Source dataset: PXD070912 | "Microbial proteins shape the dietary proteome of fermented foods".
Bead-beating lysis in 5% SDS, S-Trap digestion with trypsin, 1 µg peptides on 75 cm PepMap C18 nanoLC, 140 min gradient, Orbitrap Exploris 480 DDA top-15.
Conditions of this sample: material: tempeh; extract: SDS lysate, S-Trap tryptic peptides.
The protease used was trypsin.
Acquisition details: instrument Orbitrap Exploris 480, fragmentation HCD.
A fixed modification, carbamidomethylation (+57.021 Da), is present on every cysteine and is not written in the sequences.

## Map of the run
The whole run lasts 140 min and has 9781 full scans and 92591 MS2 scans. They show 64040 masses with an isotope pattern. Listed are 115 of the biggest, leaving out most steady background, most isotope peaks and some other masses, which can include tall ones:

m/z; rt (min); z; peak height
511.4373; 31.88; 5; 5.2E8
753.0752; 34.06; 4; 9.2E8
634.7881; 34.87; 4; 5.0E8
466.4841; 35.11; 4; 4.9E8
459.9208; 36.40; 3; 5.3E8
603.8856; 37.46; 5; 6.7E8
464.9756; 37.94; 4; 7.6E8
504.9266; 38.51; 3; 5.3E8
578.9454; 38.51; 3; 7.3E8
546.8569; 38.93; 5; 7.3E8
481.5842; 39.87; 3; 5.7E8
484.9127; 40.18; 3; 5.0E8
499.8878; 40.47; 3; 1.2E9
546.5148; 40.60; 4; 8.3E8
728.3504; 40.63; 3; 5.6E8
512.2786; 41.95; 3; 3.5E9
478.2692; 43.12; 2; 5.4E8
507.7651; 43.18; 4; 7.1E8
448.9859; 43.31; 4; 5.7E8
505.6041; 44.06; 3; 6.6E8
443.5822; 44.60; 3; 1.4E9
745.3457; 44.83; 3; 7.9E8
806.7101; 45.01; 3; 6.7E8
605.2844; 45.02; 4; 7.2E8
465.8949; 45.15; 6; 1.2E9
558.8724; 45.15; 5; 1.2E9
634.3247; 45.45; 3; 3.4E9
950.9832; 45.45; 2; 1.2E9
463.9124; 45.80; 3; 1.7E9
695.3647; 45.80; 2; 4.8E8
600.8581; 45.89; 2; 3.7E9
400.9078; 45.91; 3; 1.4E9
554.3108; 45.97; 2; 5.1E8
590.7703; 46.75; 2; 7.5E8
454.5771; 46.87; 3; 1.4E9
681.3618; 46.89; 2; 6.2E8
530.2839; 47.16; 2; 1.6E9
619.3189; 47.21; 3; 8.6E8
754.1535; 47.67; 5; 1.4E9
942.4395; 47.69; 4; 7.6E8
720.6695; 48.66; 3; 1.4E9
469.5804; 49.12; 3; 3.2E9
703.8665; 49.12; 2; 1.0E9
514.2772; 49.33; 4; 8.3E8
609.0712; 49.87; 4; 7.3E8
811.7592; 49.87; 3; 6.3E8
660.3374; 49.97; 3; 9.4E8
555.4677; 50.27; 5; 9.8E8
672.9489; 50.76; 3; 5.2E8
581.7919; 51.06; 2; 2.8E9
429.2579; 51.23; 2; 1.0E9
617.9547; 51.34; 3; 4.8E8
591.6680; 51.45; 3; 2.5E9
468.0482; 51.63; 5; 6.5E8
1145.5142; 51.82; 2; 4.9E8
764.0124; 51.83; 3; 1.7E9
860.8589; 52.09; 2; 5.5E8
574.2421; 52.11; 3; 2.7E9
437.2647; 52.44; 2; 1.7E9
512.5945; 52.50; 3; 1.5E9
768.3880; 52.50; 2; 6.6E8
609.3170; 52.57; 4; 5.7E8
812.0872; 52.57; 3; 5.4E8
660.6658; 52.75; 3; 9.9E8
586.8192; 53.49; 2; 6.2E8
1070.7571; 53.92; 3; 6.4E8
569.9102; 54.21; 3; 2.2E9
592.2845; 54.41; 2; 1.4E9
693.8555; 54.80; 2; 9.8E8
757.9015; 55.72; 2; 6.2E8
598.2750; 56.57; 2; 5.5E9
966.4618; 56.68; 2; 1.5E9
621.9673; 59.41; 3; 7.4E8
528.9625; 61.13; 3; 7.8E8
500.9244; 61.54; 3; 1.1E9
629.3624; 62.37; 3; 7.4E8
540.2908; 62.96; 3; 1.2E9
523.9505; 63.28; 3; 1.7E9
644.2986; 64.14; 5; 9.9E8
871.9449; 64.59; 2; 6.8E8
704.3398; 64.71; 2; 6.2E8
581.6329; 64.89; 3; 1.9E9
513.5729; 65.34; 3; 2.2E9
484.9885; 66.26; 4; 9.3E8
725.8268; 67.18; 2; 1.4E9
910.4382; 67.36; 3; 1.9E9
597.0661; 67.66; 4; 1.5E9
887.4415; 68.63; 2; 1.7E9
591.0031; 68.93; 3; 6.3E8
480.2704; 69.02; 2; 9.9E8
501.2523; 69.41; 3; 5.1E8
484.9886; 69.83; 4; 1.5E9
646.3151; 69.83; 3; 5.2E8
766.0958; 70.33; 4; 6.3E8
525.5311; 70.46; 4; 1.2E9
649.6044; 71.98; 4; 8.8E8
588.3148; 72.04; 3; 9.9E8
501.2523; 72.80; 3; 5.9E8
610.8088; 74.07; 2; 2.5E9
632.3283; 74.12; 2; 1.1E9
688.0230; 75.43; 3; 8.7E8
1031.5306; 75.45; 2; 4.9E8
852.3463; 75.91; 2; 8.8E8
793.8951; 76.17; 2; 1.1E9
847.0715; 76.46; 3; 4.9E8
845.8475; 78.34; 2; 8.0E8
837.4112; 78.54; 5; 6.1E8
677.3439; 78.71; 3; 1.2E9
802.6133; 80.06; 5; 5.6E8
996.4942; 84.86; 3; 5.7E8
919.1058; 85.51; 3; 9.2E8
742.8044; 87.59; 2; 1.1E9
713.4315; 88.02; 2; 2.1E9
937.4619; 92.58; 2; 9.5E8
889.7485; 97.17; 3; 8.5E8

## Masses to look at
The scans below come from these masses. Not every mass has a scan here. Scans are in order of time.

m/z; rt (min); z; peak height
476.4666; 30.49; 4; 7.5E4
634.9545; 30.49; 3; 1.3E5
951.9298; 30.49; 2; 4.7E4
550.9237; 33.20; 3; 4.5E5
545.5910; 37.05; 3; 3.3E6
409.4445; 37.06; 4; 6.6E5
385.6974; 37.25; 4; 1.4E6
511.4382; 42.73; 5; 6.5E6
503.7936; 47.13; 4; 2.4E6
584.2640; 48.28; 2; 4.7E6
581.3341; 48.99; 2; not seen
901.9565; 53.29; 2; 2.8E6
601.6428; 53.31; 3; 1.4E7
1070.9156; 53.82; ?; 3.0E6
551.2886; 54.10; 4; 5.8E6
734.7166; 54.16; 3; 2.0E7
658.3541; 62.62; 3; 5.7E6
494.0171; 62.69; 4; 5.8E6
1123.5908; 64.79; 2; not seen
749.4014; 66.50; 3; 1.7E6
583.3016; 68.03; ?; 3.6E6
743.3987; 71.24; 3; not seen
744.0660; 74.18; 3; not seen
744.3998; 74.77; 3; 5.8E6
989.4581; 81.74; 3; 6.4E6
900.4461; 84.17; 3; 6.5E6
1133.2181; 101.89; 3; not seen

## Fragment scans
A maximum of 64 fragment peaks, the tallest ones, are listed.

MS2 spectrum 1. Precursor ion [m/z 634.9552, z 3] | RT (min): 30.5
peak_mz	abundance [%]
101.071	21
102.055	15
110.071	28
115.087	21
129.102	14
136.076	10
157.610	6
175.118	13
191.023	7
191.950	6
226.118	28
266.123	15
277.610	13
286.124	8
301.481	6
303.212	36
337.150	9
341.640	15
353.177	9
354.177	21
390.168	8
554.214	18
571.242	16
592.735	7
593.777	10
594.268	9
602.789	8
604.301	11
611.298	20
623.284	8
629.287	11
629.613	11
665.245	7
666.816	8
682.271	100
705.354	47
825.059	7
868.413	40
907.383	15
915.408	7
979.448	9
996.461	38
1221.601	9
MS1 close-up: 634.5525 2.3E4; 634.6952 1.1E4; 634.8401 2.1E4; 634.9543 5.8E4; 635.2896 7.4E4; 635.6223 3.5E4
Identified fragments:
682.271 → b5
705.354 → y6
868.413 → y7
996.461 → y8
303.212 → y2
110.071 → Imm-H
226.118 → QP internal
354.177 → QQP internal
101.071 → Imm-Q
611.298 → y10(2+)
554.214 → b4
102.055 → Imm-E
341.640 → b5(2+)
907.383 → b7
266.123 → b2
277.610 → b4(2+)
175.118 → y1
629.287 → precursor-NH3(3+)
604.301 → y5
136.076 → Imm-Y
353.177 → y6(2+)
979.448 → y8-NH3
1221.601 → y10
390.168 → b6(2+)
602.789 → y10-NH3(2+)
666.816 → y11-NH3(2+)
665.245 → b5-NH3
Candidates:
1. HQCQQPQQYTEGDKR, 0.99

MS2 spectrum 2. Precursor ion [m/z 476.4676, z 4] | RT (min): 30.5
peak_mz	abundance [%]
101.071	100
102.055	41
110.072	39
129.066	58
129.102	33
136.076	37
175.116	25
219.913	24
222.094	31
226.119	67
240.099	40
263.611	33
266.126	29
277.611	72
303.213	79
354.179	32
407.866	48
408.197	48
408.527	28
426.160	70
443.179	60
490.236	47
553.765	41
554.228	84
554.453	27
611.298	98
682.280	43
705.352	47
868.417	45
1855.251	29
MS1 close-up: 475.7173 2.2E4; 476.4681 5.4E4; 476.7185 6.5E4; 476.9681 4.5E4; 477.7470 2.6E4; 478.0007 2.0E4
Same neutral mass as scan 1, in a different charge state and at about the same time. Shared peaks include scan 1's b2, b4(2+), b5, y1, y2, y6, y7 and y10(2+).
Identified fragments:
101.071 → Imm-Q
611.298 → y10(2+)
303.213 → y2
277.611 → b4(2+)
426.160 → b3
226.119 → QP internal
408.197 → y10(3+)+i
407.866 → y10(3+)
490.236 → y8-NH3(2+)
705.352 → y6
868.417 → y7
682.280 → b5
553.765 → y9-H2O(2+)
102.055 → Imm-E
110.072 → Imm-H
136.076 → Imm-Y
354.179 → QQP internal
266.126 → b2
175.116 → y1
Candidates:
1. HQCQQPQQYTEGDKR, 0.99

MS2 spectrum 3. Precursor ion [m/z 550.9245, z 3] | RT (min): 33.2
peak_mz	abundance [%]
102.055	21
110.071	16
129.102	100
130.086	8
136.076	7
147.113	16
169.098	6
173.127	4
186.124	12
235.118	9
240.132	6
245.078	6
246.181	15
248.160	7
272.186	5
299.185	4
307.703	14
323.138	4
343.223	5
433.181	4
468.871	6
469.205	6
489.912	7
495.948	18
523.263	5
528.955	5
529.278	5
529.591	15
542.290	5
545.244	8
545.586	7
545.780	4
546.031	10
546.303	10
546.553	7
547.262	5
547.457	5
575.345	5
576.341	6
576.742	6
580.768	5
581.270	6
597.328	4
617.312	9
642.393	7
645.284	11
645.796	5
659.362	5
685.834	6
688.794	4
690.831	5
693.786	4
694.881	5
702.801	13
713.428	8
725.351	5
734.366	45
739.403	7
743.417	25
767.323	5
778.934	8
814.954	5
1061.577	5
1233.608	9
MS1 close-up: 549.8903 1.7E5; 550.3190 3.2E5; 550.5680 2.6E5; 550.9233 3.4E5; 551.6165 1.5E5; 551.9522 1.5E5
Identified fragments:
102.055 → Imm-E
110.071 → Imm-H
529.591 → precursor-CH4SO(3+)
645.284 → y5
545.244 → precursor-NH3(3+)
136.076 → Imm-Y
576.742 → y10(2+)
240.132 → b2-H2O
323.138 → y5(2+)
433.181 → y7(2+)
688.794 → y12-NH3(2+)
Candidates:
1. KEQLGTEGYHEM(+15.99)GR, 0.60
2. none of these, 0.40

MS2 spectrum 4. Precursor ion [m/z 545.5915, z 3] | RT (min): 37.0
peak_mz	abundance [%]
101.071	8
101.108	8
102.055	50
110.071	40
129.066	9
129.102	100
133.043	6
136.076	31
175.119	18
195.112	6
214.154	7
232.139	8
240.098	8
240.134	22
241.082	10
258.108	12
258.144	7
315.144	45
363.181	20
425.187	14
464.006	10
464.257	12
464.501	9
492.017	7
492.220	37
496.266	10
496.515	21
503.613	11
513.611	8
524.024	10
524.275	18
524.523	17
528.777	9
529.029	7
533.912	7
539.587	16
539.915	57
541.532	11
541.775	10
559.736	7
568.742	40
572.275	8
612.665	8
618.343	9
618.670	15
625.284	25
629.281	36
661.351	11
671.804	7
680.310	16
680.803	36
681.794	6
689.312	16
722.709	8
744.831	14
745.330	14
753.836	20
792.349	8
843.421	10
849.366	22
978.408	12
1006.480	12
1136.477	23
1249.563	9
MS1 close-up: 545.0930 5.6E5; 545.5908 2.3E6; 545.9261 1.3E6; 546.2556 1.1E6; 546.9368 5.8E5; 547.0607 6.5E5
Identified fragments:
539.915 → precursor-NH3(3+)
102.055 → Imm-E
315.144 → y5(2+)
568.742 → y10(2+)
110.071 → Imm-H
492.220 → y4
680.803 → y12-NH3(2+)
629.281 → y5
136.076 → Imm-Y
625.284 → y11(2+)
1136.477 → y10
849.366 → y7
240.134 → b2-H2O
753.836 → y13(2+)
363.181 → y3
175.119 → y1
539.587 → precursor-H2O(3+)
689.312 → y12(2+)
680.310 → y12-H2O(2+)
425.187 → y7(2+)
745.330 → y13-H2O(2+)+i
744.831 → y13-H2O(2+)
978.408 → y8
258.108 → EQ internal
1006.480 → b9
843.421 → b8
1249.563 → y11
792.349 → y6
572.275 → b10(2+)
101.108 → a1
101.071 → Imm-Q
232.139 → y2
240.098 → EQ-H2O internal
258.144 → b2
559.736 → y10-H2O(2+)
Candidates:
1. KEQLGTEGYHEMGR, 0.99

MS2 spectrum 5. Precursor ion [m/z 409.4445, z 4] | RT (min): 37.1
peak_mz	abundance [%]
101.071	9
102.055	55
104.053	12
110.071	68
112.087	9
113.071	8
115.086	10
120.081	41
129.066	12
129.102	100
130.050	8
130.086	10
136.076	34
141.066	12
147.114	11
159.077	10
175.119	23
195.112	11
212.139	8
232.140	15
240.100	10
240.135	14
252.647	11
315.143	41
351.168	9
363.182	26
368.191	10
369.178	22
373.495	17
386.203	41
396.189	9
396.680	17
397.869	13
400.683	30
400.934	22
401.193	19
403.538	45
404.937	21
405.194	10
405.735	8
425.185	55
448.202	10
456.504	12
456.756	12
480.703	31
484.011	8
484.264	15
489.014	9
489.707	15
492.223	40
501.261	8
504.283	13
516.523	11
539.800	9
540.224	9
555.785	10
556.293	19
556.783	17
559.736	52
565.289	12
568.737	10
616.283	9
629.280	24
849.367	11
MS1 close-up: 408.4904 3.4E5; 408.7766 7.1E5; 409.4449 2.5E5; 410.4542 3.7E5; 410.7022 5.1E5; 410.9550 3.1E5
The same neutral mass as scan 4, in a different charge state and at about the same time. The peaks in common include scan 4's y2, y3, y4, y5, y5(2+), y7, y7(2+) and y10(2+).
Identified fragments:
110.071 → Imm-H
425.185 → y7(2+)
102.055 → Imm-E
559.736 → y10-H2O(2+)
386.203 → b3
315.143 → y5(2+)
492.223 → y4
136.076 → Imm-Y
480.703 → y8-H2O(2+)
363.182 → y3
629.280 → y5
175.119 → y1
369.178 → b3-NH3
404.937 → precursor-H2O(4+)
396.680 → y6(2+)
232.140 → y2
489.707 → y8(2+)
240.135 → b2-H2O
141.066 → GT-H2O internal
104.053 → Imm-M
849.367 → y7
368.191 → b3-H2O
568.737 → y10(2+)
159.077 → GT internal
616.283 → y11-H2O(2+)
112.087 → Imm-R-NH3
540.224 → y9(2+)
101.071 → Imm-Q
Candidates:
1. KEQLGTEGYHEMGR, 0.99

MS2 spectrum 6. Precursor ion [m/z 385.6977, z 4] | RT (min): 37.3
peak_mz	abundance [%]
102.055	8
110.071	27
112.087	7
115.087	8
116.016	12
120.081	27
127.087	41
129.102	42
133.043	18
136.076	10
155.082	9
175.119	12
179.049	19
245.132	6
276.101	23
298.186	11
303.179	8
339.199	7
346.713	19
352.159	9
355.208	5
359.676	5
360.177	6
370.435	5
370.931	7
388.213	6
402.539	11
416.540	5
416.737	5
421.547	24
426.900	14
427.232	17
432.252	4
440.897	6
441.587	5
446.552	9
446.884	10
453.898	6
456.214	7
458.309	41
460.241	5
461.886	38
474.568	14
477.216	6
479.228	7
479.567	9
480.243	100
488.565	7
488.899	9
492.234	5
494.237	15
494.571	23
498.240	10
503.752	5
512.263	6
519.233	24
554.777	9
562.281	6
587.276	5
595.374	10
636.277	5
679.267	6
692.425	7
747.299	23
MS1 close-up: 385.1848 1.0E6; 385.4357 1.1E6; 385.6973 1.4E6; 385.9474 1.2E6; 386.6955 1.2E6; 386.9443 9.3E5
Identified fragments:
480.243 → y12(3+)
458.309 → y4
110.071 → Imm-H
346.713 → y6(2+)
133.043 → Imm-C(cam)
427.232 → y11(3+)+i
426.900 → y11(3+)
175.119 → y1
298.186 → y5(2+)
595.374 → y5
692.425 → y6
112.087 → Imm-R-NH3
512.263 → y9(2+)
503.752 → y9-NH3(2+)
432.252 → y8(2+)
Candidates:
1. TCRVCGNPHGLIR, 0.99

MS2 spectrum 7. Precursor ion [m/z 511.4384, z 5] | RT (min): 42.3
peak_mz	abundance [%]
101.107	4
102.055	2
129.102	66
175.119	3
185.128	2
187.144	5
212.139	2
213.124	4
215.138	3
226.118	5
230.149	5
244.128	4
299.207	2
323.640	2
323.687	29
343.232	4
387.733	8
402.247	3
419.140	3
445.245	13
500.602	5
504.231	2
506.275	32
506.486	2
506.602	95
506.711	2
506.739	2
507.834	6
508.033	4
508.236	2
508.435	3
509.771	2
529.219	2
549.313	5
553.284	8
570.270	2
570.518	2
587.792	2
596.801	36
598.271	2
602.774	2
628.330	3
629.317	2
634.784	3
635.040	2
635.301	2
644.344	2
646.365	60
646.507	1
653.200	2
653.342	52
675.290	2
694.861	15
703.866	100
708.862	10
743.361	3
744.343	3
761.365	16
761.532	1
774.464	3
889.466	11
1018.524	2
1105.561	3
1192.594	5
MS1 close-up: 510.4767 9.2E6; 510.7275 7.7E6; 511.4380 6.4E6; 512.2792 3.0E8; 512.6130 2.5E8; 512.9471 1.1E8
Identified fragments:
596.801 → y11(2+)
553.284 → y10(2+)
1192.594 → y11
175.119 → y1
1105.561 → y10
102.055 → a1
587.792 → y11-H2O(2+)
509.771 → y9(2+)
1018.524 → y9
Candidates:
1. EVVCSGALEEDTASSSEDVQTALR, 0.60
2. none of these, 0.40

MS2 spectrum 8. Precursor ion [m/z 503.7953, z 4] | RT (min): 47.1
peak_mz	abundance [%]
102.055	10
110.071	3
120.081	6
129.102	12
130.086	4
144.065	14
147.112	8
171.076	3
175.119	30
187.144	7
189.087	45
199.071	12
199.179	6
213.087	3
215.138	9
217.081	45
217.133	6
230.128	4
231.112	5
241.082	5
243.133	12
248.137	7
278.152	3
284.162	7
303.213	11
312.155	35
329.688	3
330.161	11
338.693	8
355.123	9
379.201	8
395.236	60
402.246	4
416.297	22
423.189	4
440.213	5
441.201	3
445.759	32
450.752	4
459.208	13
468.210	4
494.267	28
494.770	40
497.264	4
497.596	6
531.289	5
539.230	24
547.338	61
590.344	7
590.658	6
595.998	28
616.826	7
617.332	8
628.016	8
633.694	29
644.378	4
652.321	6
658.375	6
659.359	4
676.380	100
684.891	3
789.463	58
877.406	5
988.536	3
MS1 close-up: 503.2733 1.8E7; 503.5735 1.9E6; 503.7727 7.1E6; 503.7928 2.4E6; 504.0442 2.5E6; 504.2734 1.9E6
Identified fragments:
676.380 → b11-NH3(2+)
175.119 → y1
633.694 → y15(3+)
595.998 → y14(3+)
102.055 → Imm-E
120.081 → Imm-F
199.179 → a2
531.289 → y4
402.246 → y3
644.378 → y5
684.891 → b11(2+)
Candidates:
1. LLQRFNKRSPQLENLR, 0.90
Likely co-fragmented peptide: DTLEMIKR (2+), giving b2 217.081, y2 303.213, y3 416.297, b4 459.208, y4 547.338, y6 789.463

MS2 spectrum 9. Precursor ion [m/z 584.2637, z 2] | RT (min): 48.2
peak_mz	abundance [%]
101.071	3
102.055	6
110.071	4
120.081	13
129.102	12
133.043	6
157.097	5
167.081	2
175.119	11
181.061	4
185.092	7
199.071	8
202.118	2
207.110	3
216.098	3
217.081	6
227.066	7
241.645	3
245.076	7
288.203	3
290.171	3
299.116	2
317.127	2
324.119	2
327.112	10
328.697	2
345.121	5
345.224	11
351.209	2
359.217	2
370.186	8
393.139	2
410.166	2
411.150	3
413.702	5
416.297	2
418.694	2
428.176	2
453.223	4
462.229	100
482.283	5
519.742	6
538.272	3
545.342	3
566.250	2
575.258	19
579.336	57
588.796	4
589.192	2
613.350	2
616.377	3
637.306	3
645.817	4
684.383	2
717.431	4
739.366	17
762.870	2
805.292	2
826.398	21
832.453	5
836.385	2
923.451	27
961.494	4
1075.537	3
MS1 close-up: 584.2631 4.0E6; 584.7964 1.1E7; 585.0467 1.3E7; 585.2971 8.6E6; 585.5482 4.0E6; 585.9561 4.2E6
Identified fragments:
462.229 → y8(2+)
579.336 → y5
923.451 → y8
826.398 → y7
575.258 → precursor-H2O(2+)
739.366 → y6
345.224 → y3
175.119 → y1
327.112 → PSC-H2O internal
370.186 → y6(2+)
227.066 → b2-H2O
245.076 → b2
185.092 → PS internal
102.055 → a1
217.081 → a2
519.742 → y9(2+)
133.043 → Imm-C(cam)
345.121 → PSC internal
157.097 → PS-CO internal
482.283 → y4
413.702 → y7(2+)
453.223 → y8-H2O(2+)
110.071 → Imm-H
288.203 → y2
411.150 → b4-H2O
290.171 → y5(2+)
324.119 → b3-H2O
589.192 → b5
167.081 → PS-H2O internal
805.292 → b7-H2O
Candidates:
1. EDPSCPHGIR, 0.99

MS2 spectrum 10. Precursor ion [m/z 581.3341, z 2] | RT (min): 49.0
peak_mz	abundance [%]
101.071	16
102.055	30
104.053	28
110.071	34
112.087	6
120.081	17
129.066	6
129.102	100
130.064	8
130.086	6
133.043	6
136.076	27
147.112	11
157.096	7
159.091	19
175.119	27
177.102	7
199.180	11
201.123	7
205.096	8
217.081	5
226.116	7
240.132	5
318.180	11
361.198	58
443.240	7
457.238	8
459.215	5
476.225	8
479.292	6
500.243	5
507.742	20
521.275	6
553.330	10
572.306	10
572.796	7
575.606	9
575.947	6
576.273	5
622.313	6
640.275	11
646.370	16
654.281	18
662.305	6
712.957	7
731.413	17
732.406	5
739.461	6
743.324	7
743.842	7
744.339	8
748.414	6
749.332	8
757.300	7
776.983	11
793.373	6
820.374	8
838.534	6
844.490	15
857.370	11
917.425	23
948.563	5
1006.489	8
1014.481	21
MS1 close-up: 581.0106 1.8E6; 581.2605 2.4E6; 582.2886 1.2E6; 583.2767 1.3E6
Identified fragments:
129.102 → y1-H2O
731.413 → b7
120.081 → Imm-F
844.490 → y8
318.180 → b3
147.112 → y1
205.096 → b2
177.102 → a2
130.086 → y1-NH3
479.292 → y9(2+)
Candidates:
1. GFILGKDAVNK, 0.90
Likely co-fragmented peptide: MKKEQYSCDHPPASWDWR (4+), giving y1 175.119, y2 361.198, y3 476.225, y4 662.305, y5 749.332, y6 820.374, y7 917.425, y8 1014.481

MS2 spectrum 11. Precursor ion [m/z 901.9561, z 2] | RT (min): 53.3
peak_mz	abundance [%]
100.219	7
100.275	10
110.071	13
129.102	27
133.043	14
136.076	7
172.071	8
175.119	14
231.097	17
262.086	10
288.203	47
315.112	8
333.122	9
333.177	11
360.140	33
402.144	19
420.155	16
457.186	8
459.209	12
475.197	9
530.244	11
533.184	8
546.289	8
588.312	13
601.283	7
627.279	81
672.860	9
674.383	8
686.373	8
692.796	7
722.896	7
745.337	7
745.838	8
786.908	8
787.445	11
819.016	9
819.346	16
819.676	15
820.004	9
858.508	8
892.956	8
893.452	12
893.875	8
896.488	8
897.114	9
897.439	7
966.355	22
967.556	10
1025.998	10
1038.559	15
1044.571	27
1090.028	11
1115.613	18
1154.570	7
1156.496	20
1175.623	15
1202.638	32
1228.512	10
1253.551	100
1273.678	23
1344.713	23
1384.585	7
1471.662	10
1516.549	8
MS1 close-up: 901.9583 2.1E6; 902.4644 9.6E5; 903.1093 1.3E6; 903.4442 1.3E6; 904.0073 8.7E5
Identified fragments:
360.140 → b3
1202.638 → y12
1044.571 → y10
129.102 → y1-H2O
1344.713 → y14
1273.678 → y13
1115.613 → y11
231.097 → b2
459.209 → b4
893.452 → precursor-NH3(2+)
333.177 → y3
530.244 → b5
672.860 → y14(2+)
546.289 → y5
786.908 → y16(2+)
892.956 → precursor-H2O(2+)
674.383 → y6
858.508 → y8
601.283 → b6
Candidates:
1. TEEVAASAGEALKNVGEK, 0.99

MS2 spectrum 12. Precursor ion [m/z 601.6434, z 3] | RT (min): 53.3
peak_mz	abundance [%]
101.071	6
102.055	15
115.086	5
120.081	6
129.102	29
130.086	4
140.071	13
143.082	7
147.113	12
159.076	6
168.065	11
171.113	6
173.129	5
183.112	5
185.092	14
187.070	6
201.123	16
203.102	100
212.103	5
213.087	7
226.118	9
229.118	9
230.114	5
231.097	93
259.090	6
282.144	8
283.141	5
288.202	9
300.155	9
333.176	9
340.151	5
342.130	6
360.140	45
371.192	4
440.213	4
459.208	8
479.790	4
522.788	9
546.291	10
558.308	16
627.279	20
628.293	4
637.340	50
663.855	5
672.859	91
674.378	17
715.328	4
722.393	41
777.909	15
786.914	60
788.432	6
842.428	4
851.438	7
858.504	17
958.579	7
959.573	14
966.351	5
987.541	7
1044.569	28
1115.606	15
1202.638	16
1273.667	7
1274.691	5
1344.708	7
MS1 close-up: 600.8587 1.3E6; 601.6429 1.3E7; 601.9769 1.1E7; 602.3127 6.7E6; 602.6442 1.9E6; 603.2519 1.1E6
The same neutral mass as scan 11, in a different charge state and at about the same time. Shared peaks include scan 11's y8, y10, y11, y12, y13, y14, y14(2+) and y16(2+).
Identified fragments:
203.102 → a2
231.097 → b2
672.859 → y14(2+)
786.914 → y16(2+)
637.340 → y13(2+)
360.140 → b3
722.393 → y15(2+)
129.102 → y1-H2O
1044.569 → y10
674.378 → y6
858.504 → y8
1202.638 → y12
201.123 → EV-CO internal
558.308 → y11(2+)
1115.606 → y11
102.055 → Imm-E
777.909 → y16-H2O(2+)
147.113 → y1
546.291 → y5
300.155 → EVA internal
333.176 → y3
522.788 → y10(2+)
229.118 → EV internal
459.208 → b4
282.144 → EVA-H2O internal
987.541 → y9
143.082 → AA internal
1344.708 → y14
213.087 → b2-H2O
851.438 → y17(2+)
1273.667 → y13
342.130 → b3-H2O
259.090 → EE internal
159.076 → AS internal
171.113 → VA internal
187.070 → GE internal
212.103 → AAS-H2O internal
230.114 → AAS internal
663.855 → y14-H2O(2+)
115.086 → AA-CO internal
130.086 → y1-NH3
842.428 → y17-H2O(2+)
371.192 → EVAA internal
Candidates:
1. TEEVAASAGEALKNVGEK, 0.99

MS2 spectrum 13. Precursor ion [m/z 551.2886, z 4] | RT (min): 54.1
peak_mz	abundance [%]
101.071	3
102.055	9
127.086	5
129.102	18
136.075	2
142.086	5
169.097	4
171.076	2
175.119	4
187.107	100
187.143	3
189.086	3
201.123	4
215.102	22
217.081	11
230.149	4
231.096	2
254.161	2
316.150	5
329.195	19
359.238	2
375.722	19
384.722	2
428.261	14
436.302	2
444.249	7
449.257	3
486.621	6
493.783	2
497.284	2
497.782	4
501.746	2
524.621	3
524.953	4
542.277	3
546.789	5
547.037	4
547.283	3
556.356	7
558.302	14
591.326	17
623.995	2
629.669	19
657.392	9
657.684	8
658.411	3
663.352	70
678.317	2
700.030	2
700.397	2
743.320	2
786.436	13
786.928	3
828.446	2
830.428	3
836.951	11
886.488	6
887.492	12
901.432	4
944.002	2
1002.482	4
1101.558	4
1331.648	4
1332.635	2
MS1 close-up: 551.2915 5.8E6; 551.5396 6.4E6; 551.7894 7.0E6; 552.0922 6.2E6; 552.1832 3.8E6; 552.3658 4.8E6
Identified fragments:
187.107 → a2
663.352 → y19(3+)
215.102 → b2
629.669 → y18(3+)
329.195 → y3
591.326 → y17(3+)
428.261 → y4
558.302 → y16(3+)
887.492 → y8
836.951 → y16(2+)
217.081 → TD internal
102.055 → Imm-E
556.356 → y5
444.249 → y8(2+)
886.488 → y17(2+)
546.789 → precursor-H2O(4+)
316.150 → b3
547.037 → precursor-NH3(4+)
175.119 → y1
524.953 → y15(3+)+i
201.123 → VT internal
230.149 → TK internal
524.621 → y15(3+)
189.086 → TD-CO internal
547.283 → precursor-NH3(4+)+i
828.446 → y16-NH3(2+)
700.397 → y13(2+)
493.783 → y9(2+)
384.722 → y7-H2O(2+)
944.002 → y18(2+)
231.096 → TE internal
Candidates:
1. DVTDVTGDRGVTVTETKVPGR, 0.99

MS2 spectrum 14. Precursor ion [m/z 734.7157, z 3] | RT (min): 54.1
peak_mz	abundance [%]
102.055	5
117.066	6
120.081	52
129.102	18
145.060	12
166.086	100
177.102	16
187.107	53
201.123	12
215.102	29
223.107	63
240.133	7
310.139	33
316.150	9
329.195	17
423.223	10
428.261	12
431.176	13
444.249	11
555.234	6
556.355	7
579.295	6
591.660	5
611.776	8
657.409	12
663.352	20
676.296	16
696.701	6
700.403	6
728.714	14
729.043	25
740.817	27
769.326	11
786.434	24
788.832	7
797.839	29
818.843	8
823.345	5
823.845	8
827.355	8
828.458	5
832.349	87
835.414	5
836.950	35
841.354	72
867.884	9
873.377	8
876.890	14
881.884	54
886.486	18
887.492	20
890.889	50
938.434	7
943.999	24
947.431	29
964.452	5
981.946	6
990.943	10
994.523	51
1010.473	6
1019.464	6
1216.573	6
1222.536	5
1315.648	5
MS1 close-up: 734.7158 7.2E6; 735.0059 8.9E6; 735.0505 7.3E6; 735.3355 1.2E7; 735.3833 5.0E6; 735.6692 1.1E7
Same neutral mass as scan 13, in a different charge state and at about the same time. Recurring here: scan 13's y5, y8, y8(2+), y13(2+), y16(2+), y17(2+), y18(2+) and y19(3+).
Identified fragments:
187.107 → a2
994.523 → y19(2+)
836.950 → y16(2+)
215.102 → b2
729.043 → precursor-NH3(3+)
943.999 → y18(2+)
663.352 → y19(3+)
887.492 → y8
886.486 → y17(2+)
329.195 → y3
728.714 → precursor-H2O(3+)
431.176 → b4
657.409 → y6
428.261 → y4
444.249 → y8(2+)
316.150 → b3
556.355 → y5
1216.573 → b12
700.403 → y13(2+)
102.055 → Imm-E
1315.648 → b13
Candidates:
1. DVTDVTGDRGVTVTETKVPGR, 0.99

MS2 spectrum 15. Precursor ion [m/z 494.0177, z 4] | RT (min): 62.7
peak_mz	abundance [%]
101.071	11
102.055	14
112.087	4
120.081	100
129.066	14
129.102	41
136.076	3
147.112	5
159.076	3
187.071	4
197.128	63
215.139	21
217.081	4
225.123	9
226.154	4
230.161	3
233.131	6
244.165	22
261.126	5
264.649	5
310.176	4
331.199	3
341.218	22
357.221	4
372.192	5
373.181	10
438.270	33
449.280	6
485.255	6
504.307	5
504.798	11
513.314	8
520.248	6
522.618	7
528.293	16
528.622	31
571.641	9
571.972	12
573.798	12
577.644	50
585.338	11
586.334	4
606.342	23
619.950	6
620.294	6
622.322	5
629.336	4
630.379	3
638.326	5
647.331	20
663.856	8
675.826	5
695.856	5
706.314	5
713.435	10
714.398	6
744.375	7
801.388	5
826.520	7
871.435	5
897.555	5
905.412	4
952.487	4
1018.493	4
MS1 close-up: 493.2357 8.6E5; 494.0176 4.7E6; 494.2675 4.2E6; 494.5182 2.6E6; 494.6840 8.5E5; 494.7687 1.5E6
Identified fragments:
120.081 → Imm-F
577.644 → y15(3+)
129.102 → y1-H2O
438.270 → y4
528.622 → y14(3+)
606.342 → y11(2+)
244.165 → y2
341.218 → y3
215.139 → a2
528.293 → b4-H2O
102.055 → a1
585.338 → y5
504.798 → y9-NH3(2+)
101.071 → Imm-Q
373.181 → b6-NH3(2+)
713.435 → y6
225.123 → b2-H2O
513.314 → y9(2+)
663.856 → y12(2+)
826.520 → y7
520.248 → FRTD internal
449.280 → y8(2+)
372.192 → b3-H2O
264.649 → b4-H2O(2+)
147.112 → y1
801.388 → b7-H2O
897.555 → y8
629.336 → b5-H2O
217.081 → TD internal
226.154 → y2-H2O
112.087 → Imm-R-NH3
187.071 → GE internal
357.221 → y6(2+)
159.076 → GE-CO internal
Candidates:
1. EIFRTDGEQALKFPPPK, 0.99

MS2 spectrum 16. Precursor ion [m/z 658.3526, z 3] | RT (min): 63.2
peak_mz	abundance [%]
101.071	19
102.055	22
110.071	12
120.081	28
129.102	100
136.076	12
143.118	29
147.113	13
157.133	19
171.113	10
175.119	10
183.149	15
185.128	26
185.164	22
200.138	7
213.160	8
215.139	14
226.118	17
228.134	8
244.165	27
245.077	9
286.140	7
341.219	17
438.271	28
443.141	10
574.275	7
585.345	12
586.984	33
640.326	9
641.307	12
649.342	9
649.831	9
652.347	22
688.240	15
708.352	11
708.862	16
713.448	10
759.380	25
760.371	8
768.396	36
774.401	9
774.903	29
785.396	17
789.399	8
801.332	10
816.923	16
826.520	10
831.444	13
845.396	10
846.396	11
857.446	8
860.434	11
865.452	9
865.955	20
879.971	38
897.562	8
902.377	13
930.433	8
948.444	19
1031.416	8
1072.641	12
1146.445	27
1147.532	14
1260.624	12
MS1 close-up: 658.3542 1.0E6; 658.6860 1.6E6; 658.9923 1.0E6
The same neutral mass as scan 15, at another charge. Shared peaks include that scan's y1, y2, y3, y4, y5, y7 and y8.
Identified fragments:
129.102 → y1-H2O
768.396 → b13(2+)
120.081 → Imm-F
438.271 → y4
244.165 → y2
102.055 → a1
652.347 → precursor-H2O(3+)
865.955 → y15(2+)
948.444 → b8
101.071 → Imm-Q
341.219 → y3
816.923 → b14(2+)
215.139 → a2
1147.532 → b10
147.113 → y1
1260.624 → b11
585.345 → y5
826.520 → y7
171.113 → y3(2+)
865.452 → b15(2+)
930.433 → b8-H2O
897.562 → y8
857.446 → y15-NH3(2+)
574.275 → b10(2+)
Candidates:
1. EIFRTDGEQALKFPPPK, 0.99

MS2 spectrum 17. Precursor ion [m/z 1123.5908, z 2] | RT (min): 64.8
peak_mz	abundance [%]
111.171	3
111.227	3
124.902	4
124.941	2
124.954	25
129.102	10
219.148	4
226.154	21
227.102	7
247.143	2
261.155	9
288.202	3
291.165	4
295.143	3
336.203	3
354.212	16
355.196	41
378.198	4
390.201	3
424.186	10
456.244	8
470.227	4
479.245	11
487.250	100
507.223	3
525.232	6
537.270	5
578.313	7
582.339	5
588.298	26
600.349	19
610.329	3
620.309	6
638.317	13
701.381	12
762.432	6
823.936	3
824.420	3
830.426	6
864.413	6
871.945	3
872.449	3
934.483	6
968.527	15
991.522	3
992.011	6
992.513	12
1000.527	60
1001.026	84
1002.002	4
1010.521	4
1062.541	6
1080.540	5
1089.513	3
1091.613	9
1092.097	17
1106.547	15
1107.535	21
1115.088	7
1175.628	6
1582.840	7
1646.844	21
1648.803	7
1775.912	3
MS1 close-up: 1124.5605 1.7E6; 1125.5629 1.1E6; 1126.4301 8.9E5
Identified fragments:
1001.026 → y19(2+)+i
1000.527 → y19(2+)
1646.844 → y16
600.349 → b5
354.212 → PKQ internal
968.527 → y19-CH4SO(2+)
992.513 → y19-NH3(2+)+i
479.245 → y5
129.102 → y1-H2O
1582.840 → y16-CH4SO
578.313 → y6
1115.088 → precursor-NH3(2+)
762.432 → y8
934.483 → y10
992.011 → y19-NH3(2+)
1175.628 → y12
1062.541 → y11
582.339 → b5-H2O
378.198 → y4
291.165 → y3
219.148 → a2
991.522 → y19-H2O(2+)
247.143 → b2
Candidates:
1. FVPKQPNM(+15.99)ILQGDAIVTSSGK, 0.99

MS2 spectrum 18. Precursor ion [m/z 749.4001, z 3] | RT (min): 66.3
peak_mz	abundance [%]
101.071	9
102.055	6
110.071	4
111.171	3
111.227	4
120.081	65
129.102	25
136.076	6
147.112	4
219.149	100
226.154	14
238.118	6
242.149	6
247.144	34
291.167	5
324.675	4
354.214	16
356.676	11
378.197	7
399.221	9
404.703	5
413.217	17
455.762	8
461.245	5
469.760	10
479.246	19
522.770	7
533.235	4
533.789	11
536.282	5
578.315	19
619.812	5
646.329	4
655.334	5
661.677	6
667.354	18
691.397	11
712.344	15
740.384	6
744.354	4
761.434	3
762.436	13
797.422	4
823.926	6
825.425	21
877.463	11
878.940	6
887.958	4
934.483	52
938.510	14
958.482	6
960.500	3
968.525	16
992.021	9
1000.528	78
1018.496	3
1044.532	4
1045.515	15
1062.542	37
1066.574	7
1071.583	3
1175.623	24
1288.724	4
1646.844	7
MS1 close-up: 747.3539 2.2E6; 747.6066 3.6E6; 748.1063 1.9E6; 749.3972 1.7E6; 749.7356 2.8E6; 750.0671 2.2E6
Same neutral mass as scan 17, at another charge. Recurring here: that scan's y5, y6, y8, y10, y11, y12, y16 and y19(2+).
Identified fragments:
219.149 → a2
1000.528 → y19(2+)
120.081 → Imm-F
934.483 → y10
1062.542 → y11
247.144 → b2
129.102 → y1-H2O
1175.623 → y12
479.246 → y5
578.315 → y6
667.354 → y19(3+)
354.214 → PKQ internal
968.525 → y19-CH4SO(2+)
1045.515 → y11-NH3
712.344 → PKQPNM(+15.99) internal
226.154 → PK internal
762.436 → y8
691.397 → y7
877.463 → y9
101.071 → Imm-Q
992.021 → y19-NH3(2+)
399.221 → DAIV internal
378.197 → y4
1646.844 → y16
522.770 → y11-H2O(2+)
878.940 → y17-H2O(2+)
823.926 → y16(2+)
958.482 → b8
242.149 → LQ internal
536.282 → b9(2+)
291.167 → y3
1044.532 → y11-H2O
1288.724 → y13
887.958 → y17(2+)
147.112 → y1
Candidates:
1. FVPKQPNM(+15.99)ILQGDAIVTSSGK, 0.99

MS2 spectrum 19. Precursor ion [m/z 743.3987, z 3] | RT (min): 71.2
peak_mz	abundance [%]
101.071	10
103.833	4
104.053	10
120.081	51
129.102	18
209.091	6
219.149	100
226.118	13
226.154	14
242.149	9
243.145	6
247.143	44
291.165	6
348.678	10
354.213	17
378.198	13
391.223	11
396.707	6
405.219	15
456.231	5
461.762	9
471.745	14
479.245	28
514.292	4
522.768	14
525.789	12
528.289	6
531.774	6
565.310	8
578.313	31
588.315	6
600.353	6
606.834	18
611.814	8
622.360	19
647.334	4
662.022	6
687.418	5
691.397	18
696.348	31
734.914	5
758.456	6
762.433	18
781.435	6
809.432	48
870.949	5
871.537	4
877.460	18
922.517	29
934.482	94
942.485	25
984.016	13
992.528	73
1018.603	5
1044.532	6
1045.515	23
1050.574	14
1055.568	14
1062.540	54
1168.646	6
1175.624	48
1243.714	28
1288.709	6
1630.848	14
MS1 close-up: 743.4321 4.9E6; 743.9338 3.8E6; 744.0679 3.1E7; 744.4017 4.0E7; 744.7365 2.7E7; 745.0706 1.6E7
Identified fragments: none
Candidates: no confident match

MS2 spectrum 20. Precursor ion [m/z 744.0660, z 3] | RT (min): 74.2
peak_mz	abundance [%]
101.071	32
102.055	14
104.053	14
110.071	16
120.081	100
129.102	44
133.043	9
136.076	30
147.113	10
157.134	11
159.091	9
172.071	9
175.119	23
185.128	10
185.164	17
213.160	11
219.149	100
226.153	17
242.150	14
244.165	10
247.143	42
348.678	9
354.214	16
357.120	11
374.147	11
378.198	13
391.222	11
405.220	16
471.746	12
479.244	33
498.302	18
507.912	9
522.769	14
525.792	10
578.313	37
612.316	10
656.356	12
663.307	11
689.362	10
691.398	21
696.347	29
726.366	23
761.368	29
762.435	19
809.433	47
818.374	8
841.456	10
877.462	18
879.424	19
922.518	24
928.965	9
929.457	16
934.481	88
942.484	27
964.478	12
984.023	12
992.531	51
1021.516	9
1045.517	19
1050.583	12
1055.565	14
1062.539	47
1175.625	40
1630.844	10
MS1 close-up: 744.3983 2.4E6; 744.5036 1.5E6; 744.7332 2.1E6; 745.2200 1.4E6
Relative to scan 17, the neutral mass is about 15.99 Da lighter. The peaks in common include scan 17's b2, y4, y5, y6, y8, y10, y11 and y12. Shifted by that mass, divided by the ion's charge: scan 17's y16 to 1630.844, y19(2+) to 992.531.
Identified fragments:
120.081 → Imm-F
219.149 → a2
934.481 → y10
992.531 → y19(2+)
1062.539 → y11
129.102 → y1-H2O
247.143 → b2
1175.625 → y12
578.313 → y6
479.244 → y5
101.071 → Imm-Q
696.347 → PKQPNM internal
942.484 → b8
726.366 → b13-NH3(2+)
691.398 → y7
1045.517 → y11-NH3
762.435 → y8
877.462 → y9
226.153 → PK internal
185.164 → IV-CO internal
354.214 → PKQ internal
1055.565 → b9
104.053 → Imm-M
242.150 → LQ internal
522.769 → y11-H2O(2+)
378.198 → y4
471.746 → b8(2+)
984.023 → y19-NH3(2+)
213.160 → IV internal
157.134 → AI-CO internal
185.128 → AI internal
1630.844 → y16
147.113 → y1
Candidates:
1. FVPKQPNMILQGDAIVTSSGK, 0.99

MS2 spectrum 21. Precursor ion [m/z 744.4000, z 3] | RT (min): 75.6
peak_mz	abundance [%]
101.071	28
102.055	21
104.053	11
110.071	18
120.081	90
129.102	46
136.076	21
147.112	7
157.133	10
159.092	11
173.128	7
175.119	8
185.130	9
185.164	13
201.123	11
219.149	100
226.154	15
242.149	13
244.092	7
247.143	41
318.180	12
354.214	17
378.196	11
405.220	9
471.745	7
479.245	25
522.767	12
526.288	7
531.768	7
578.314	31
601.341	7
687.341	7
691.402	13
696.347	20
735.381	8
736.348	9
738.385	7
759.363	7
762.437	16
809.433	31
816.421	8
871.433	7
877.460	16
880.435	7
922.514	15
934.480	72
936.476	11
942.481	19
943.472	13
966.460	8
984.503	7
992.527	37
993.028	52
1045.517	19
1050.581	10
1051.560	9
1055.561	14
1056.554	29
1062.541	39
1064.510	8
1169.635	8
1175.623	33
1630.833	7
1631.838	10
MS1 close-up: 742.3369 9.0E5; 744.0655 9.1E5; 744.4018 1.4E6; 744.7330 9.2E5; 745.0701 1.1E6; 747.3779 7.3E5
Against scan 20, this peptide measures about 1.00 Da heavier. The peaks in common include scan 20's y5, y6, y7, y8, y9, y10, y11 and y12. Moved by the same mass, divided by the ion's charge: scan 20's b8 to 943.472, b9 to 1056.554, y16 to 1631.838, y19(2+) to 993.028.
Identified fragments:
219.149 → a2
120.081 → Imm-F
934.480 → y10
993.028 → y19(2+)
129.102 → y1-H2O
247.143 → b2
1062.541 → y11
1175.623 → y12
578.314 → y6
1056.554 → b9
101.071 → Imm-Q
479.245 → y5
1045.517 → y11-NH3
354.214 → PKQ internal
762.437 → y8
877.460 → y9
226.154 → PK internal
691.402 → y7
943.472 → b8
242.149 → LQ internal
522.767 → y11-H2O(2+)
104.053 → Imm-M
378.196 → y4
201.123 → VT internal
157.133 → AI-CO internal
1631.838 → y16
185.130 → AI internal
816.421 → y16(2+)
735.381 → b13(2+)
1169.635 → b10
738.385 → precursor-H2O(3+)
984.503 → y19-NH3(2+)
880.435 → y17(2+)
147.112 → y1
871.433 → y17-H2O(2+)
531.768 → y11(2+)
173.128 → VT-CO internal
244.092 → GDA internal
Candidates:
1. FVPKQPN(+0.98)MILQGDAIVTSSGK, 0.60
2. FVPKQ(+0.98)PNMILQGDAIVTSSGK, 0.15
3. FVPKQPNMILQGDAIVTSSGK isolated at M+1, 0.10
4. none of these, 0.15

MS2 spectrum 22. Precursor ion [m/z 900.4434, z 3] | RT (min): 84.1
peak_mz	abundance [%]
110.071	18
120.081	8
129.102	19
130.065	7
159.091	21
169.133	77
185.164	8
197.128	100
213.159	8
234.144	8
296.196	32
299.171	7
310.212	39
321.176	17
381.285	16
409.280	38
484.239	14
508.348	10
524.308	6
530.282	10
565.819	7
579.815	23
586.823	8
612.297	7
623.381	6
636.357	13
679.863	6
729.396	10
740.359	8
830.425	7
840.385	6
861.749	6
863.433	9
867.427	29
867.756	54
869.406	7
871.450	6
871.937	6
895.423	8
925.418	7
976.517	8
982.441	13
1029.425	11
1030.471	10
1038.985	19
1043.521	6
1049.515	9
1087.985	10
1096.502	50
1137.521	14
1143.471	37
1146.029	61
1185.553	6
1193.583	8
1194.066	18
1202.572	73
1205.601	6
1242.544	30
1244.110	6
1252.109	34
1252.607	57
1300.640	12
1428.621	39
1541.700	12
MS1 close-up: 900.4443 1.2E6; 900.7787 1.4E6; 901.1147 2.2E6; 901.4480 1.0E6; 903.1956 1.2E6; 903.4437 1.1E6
Identified fragments:
197.128 → b2
169.133 → a2
1202.572 → y20(2+)
1146.029 → y19(2+)
1252.607 → y21(2+)+i
867.756 → y22(3+)+i
1096.502 → y18(2+)
1428.621 → y11
310.212 → PVL internal
409.280 → b4
1143.471 → y9
1252.109 → y21(2+)
296.196 → b3
1242.544 → y10
867.427 → y22(3+)
579.815 → b11(2+)
159.091 → Imm-W
129.102 → y1-H2O
1038.985 → y17(2+)
1194.066 → y20-NH3(2+)
110.071 → Imm-H
321.176 → y3
381.285 → a4
484.239 → y4
1137.521 → y19-NH3(2+)
982.441 → y16(2+)
636.357 → b12(2+)
1300.640 → y22(2+)
1541.700 → y12
1029.425 → y8
508.348 → b5
1087.985 → y18-NH3(2+)
1030.471 → y17-NH3(2+)
729.396 → b13(2+)
740.359 → y6
234.144 → y2
213.159 → VL internal
185.164 → VL-CO internal
925.418 → y15(2+)
612.297 → y5
869.406 → y7
623.381 → b6
524.308 → PVLVD internal
Candidates:
1. VPVLVDLNGNHLWVNCEQQYSSK, 0.99

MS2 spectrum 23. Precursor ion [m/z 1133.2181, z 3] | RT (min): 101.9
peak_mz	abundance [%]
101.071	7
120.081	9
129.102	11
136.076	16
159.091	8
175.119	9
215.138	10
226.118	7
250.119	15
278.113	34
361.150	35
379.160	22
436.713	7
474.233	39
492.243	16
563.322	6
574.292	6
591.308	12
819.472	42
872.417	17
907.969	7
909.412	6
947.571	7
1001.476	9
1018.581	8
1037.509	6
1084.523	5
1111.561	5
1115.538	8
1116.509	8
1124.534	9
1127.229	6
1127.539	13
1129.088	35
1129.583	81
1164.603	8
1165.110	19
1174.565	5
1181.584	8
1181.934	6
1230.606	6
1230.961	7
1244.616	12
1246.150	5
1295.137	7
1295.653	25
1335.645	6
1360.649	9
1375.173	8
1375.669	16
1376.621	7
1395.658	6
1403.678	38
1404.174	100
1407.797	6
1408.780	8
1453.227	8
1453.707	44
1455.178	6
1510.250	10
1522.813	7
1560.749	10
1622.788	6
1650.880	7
Identified fragments:
1404.174 → y24(2+)+i
1129.583 → y19(2+)+i
819.472 → y7
474.233 → b4-H2O
1403.678 → y24(2+)
1129.088 → y19(2+)
361.150 → b3-H2O
278.113 → b2
379.160 → b3
1165.110 → y20(2+)+i
1375.669 → y23(2+)+i
492.243 → b4
136.076 → Imm-Y
250.119 → a2
591.308 → b5
1244.616 → y21(2+)
215.138 → TL internal
175.119 → y1
120.081 → Imm-F
1375.173 → y23(2+)
1164.603 → y20(2+)
947.571 → y8
1522.813 → y13
1295.137 → y22(2+)
101.071 → Imm-Q
1650.880 → y14
563.322 → a5
574.292 → b5-NH3
1407.797 → y12
909.412 → b8
Candidates:
1. NYTLVGCTCAPAFQYQDFELAKPSYLLAR isolated at M+1, 0.95

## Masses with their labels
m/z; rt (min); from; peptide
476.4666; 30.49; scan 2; HQCQQPQQYTEGDKR
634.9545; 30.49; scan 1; HQCQQPQQYTEGDKR
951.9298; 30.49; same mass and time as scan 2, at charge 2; HQCQQPQQYTEGDKR
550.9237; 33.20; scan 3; KEQLGTEGYHEM(+15.99)GR (uncertain)
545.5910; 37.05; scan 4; KEQLGTEGYHEMGR
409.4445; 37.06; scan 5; KEQLGTEGYHEMGR
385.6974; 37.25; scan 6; TCRVCGNPHGLIR
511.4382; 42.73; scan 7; EVVCSGALEEDTASSSEDVQTALR (uncertain)
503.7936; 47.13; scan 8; LLQRFNKRSPQLENLR
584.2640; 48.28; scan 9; EDPSCPHGIR
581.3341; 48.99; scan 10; GFILGKDAVNK
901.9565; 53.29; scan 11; TEEVAASAGEALKNVGEK
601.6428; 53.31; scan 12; TEEVAASAGEALKNVGEK
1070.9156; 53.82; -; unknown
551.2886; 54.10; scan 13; DVTDVTGDRGVTVTETKVPGR
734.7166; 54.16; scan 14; DVTDVTGDRGVTVTETKVPGR
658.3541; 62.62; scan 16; EIFRTDGEQALKFPPPK
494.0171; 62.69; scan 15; EIFRTDGEQALKFPPPK
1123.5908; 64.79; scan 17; FVPKQPNM(+15.99)ILQGDAIVTSSGK
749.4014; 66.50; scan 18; FVPKQPNM(+15.99)ILQGDAIVTSSGK
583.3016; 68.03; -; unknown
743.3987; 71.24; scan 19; unknown
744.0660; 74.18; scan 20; FVPKQPNMILQGDAIVTSSGK
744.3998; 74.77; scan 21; FVPKQPN(+0.98)MILQGDAIVTSSGK (modification uncertain)
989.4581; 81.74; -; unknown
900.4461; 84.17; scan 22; VPVLVDLNGNHLWVNCEQQYSSK
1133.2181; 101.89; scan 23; NYTLVGCTCAPAFQYQDFELAKPSYLLAR isolated at M+1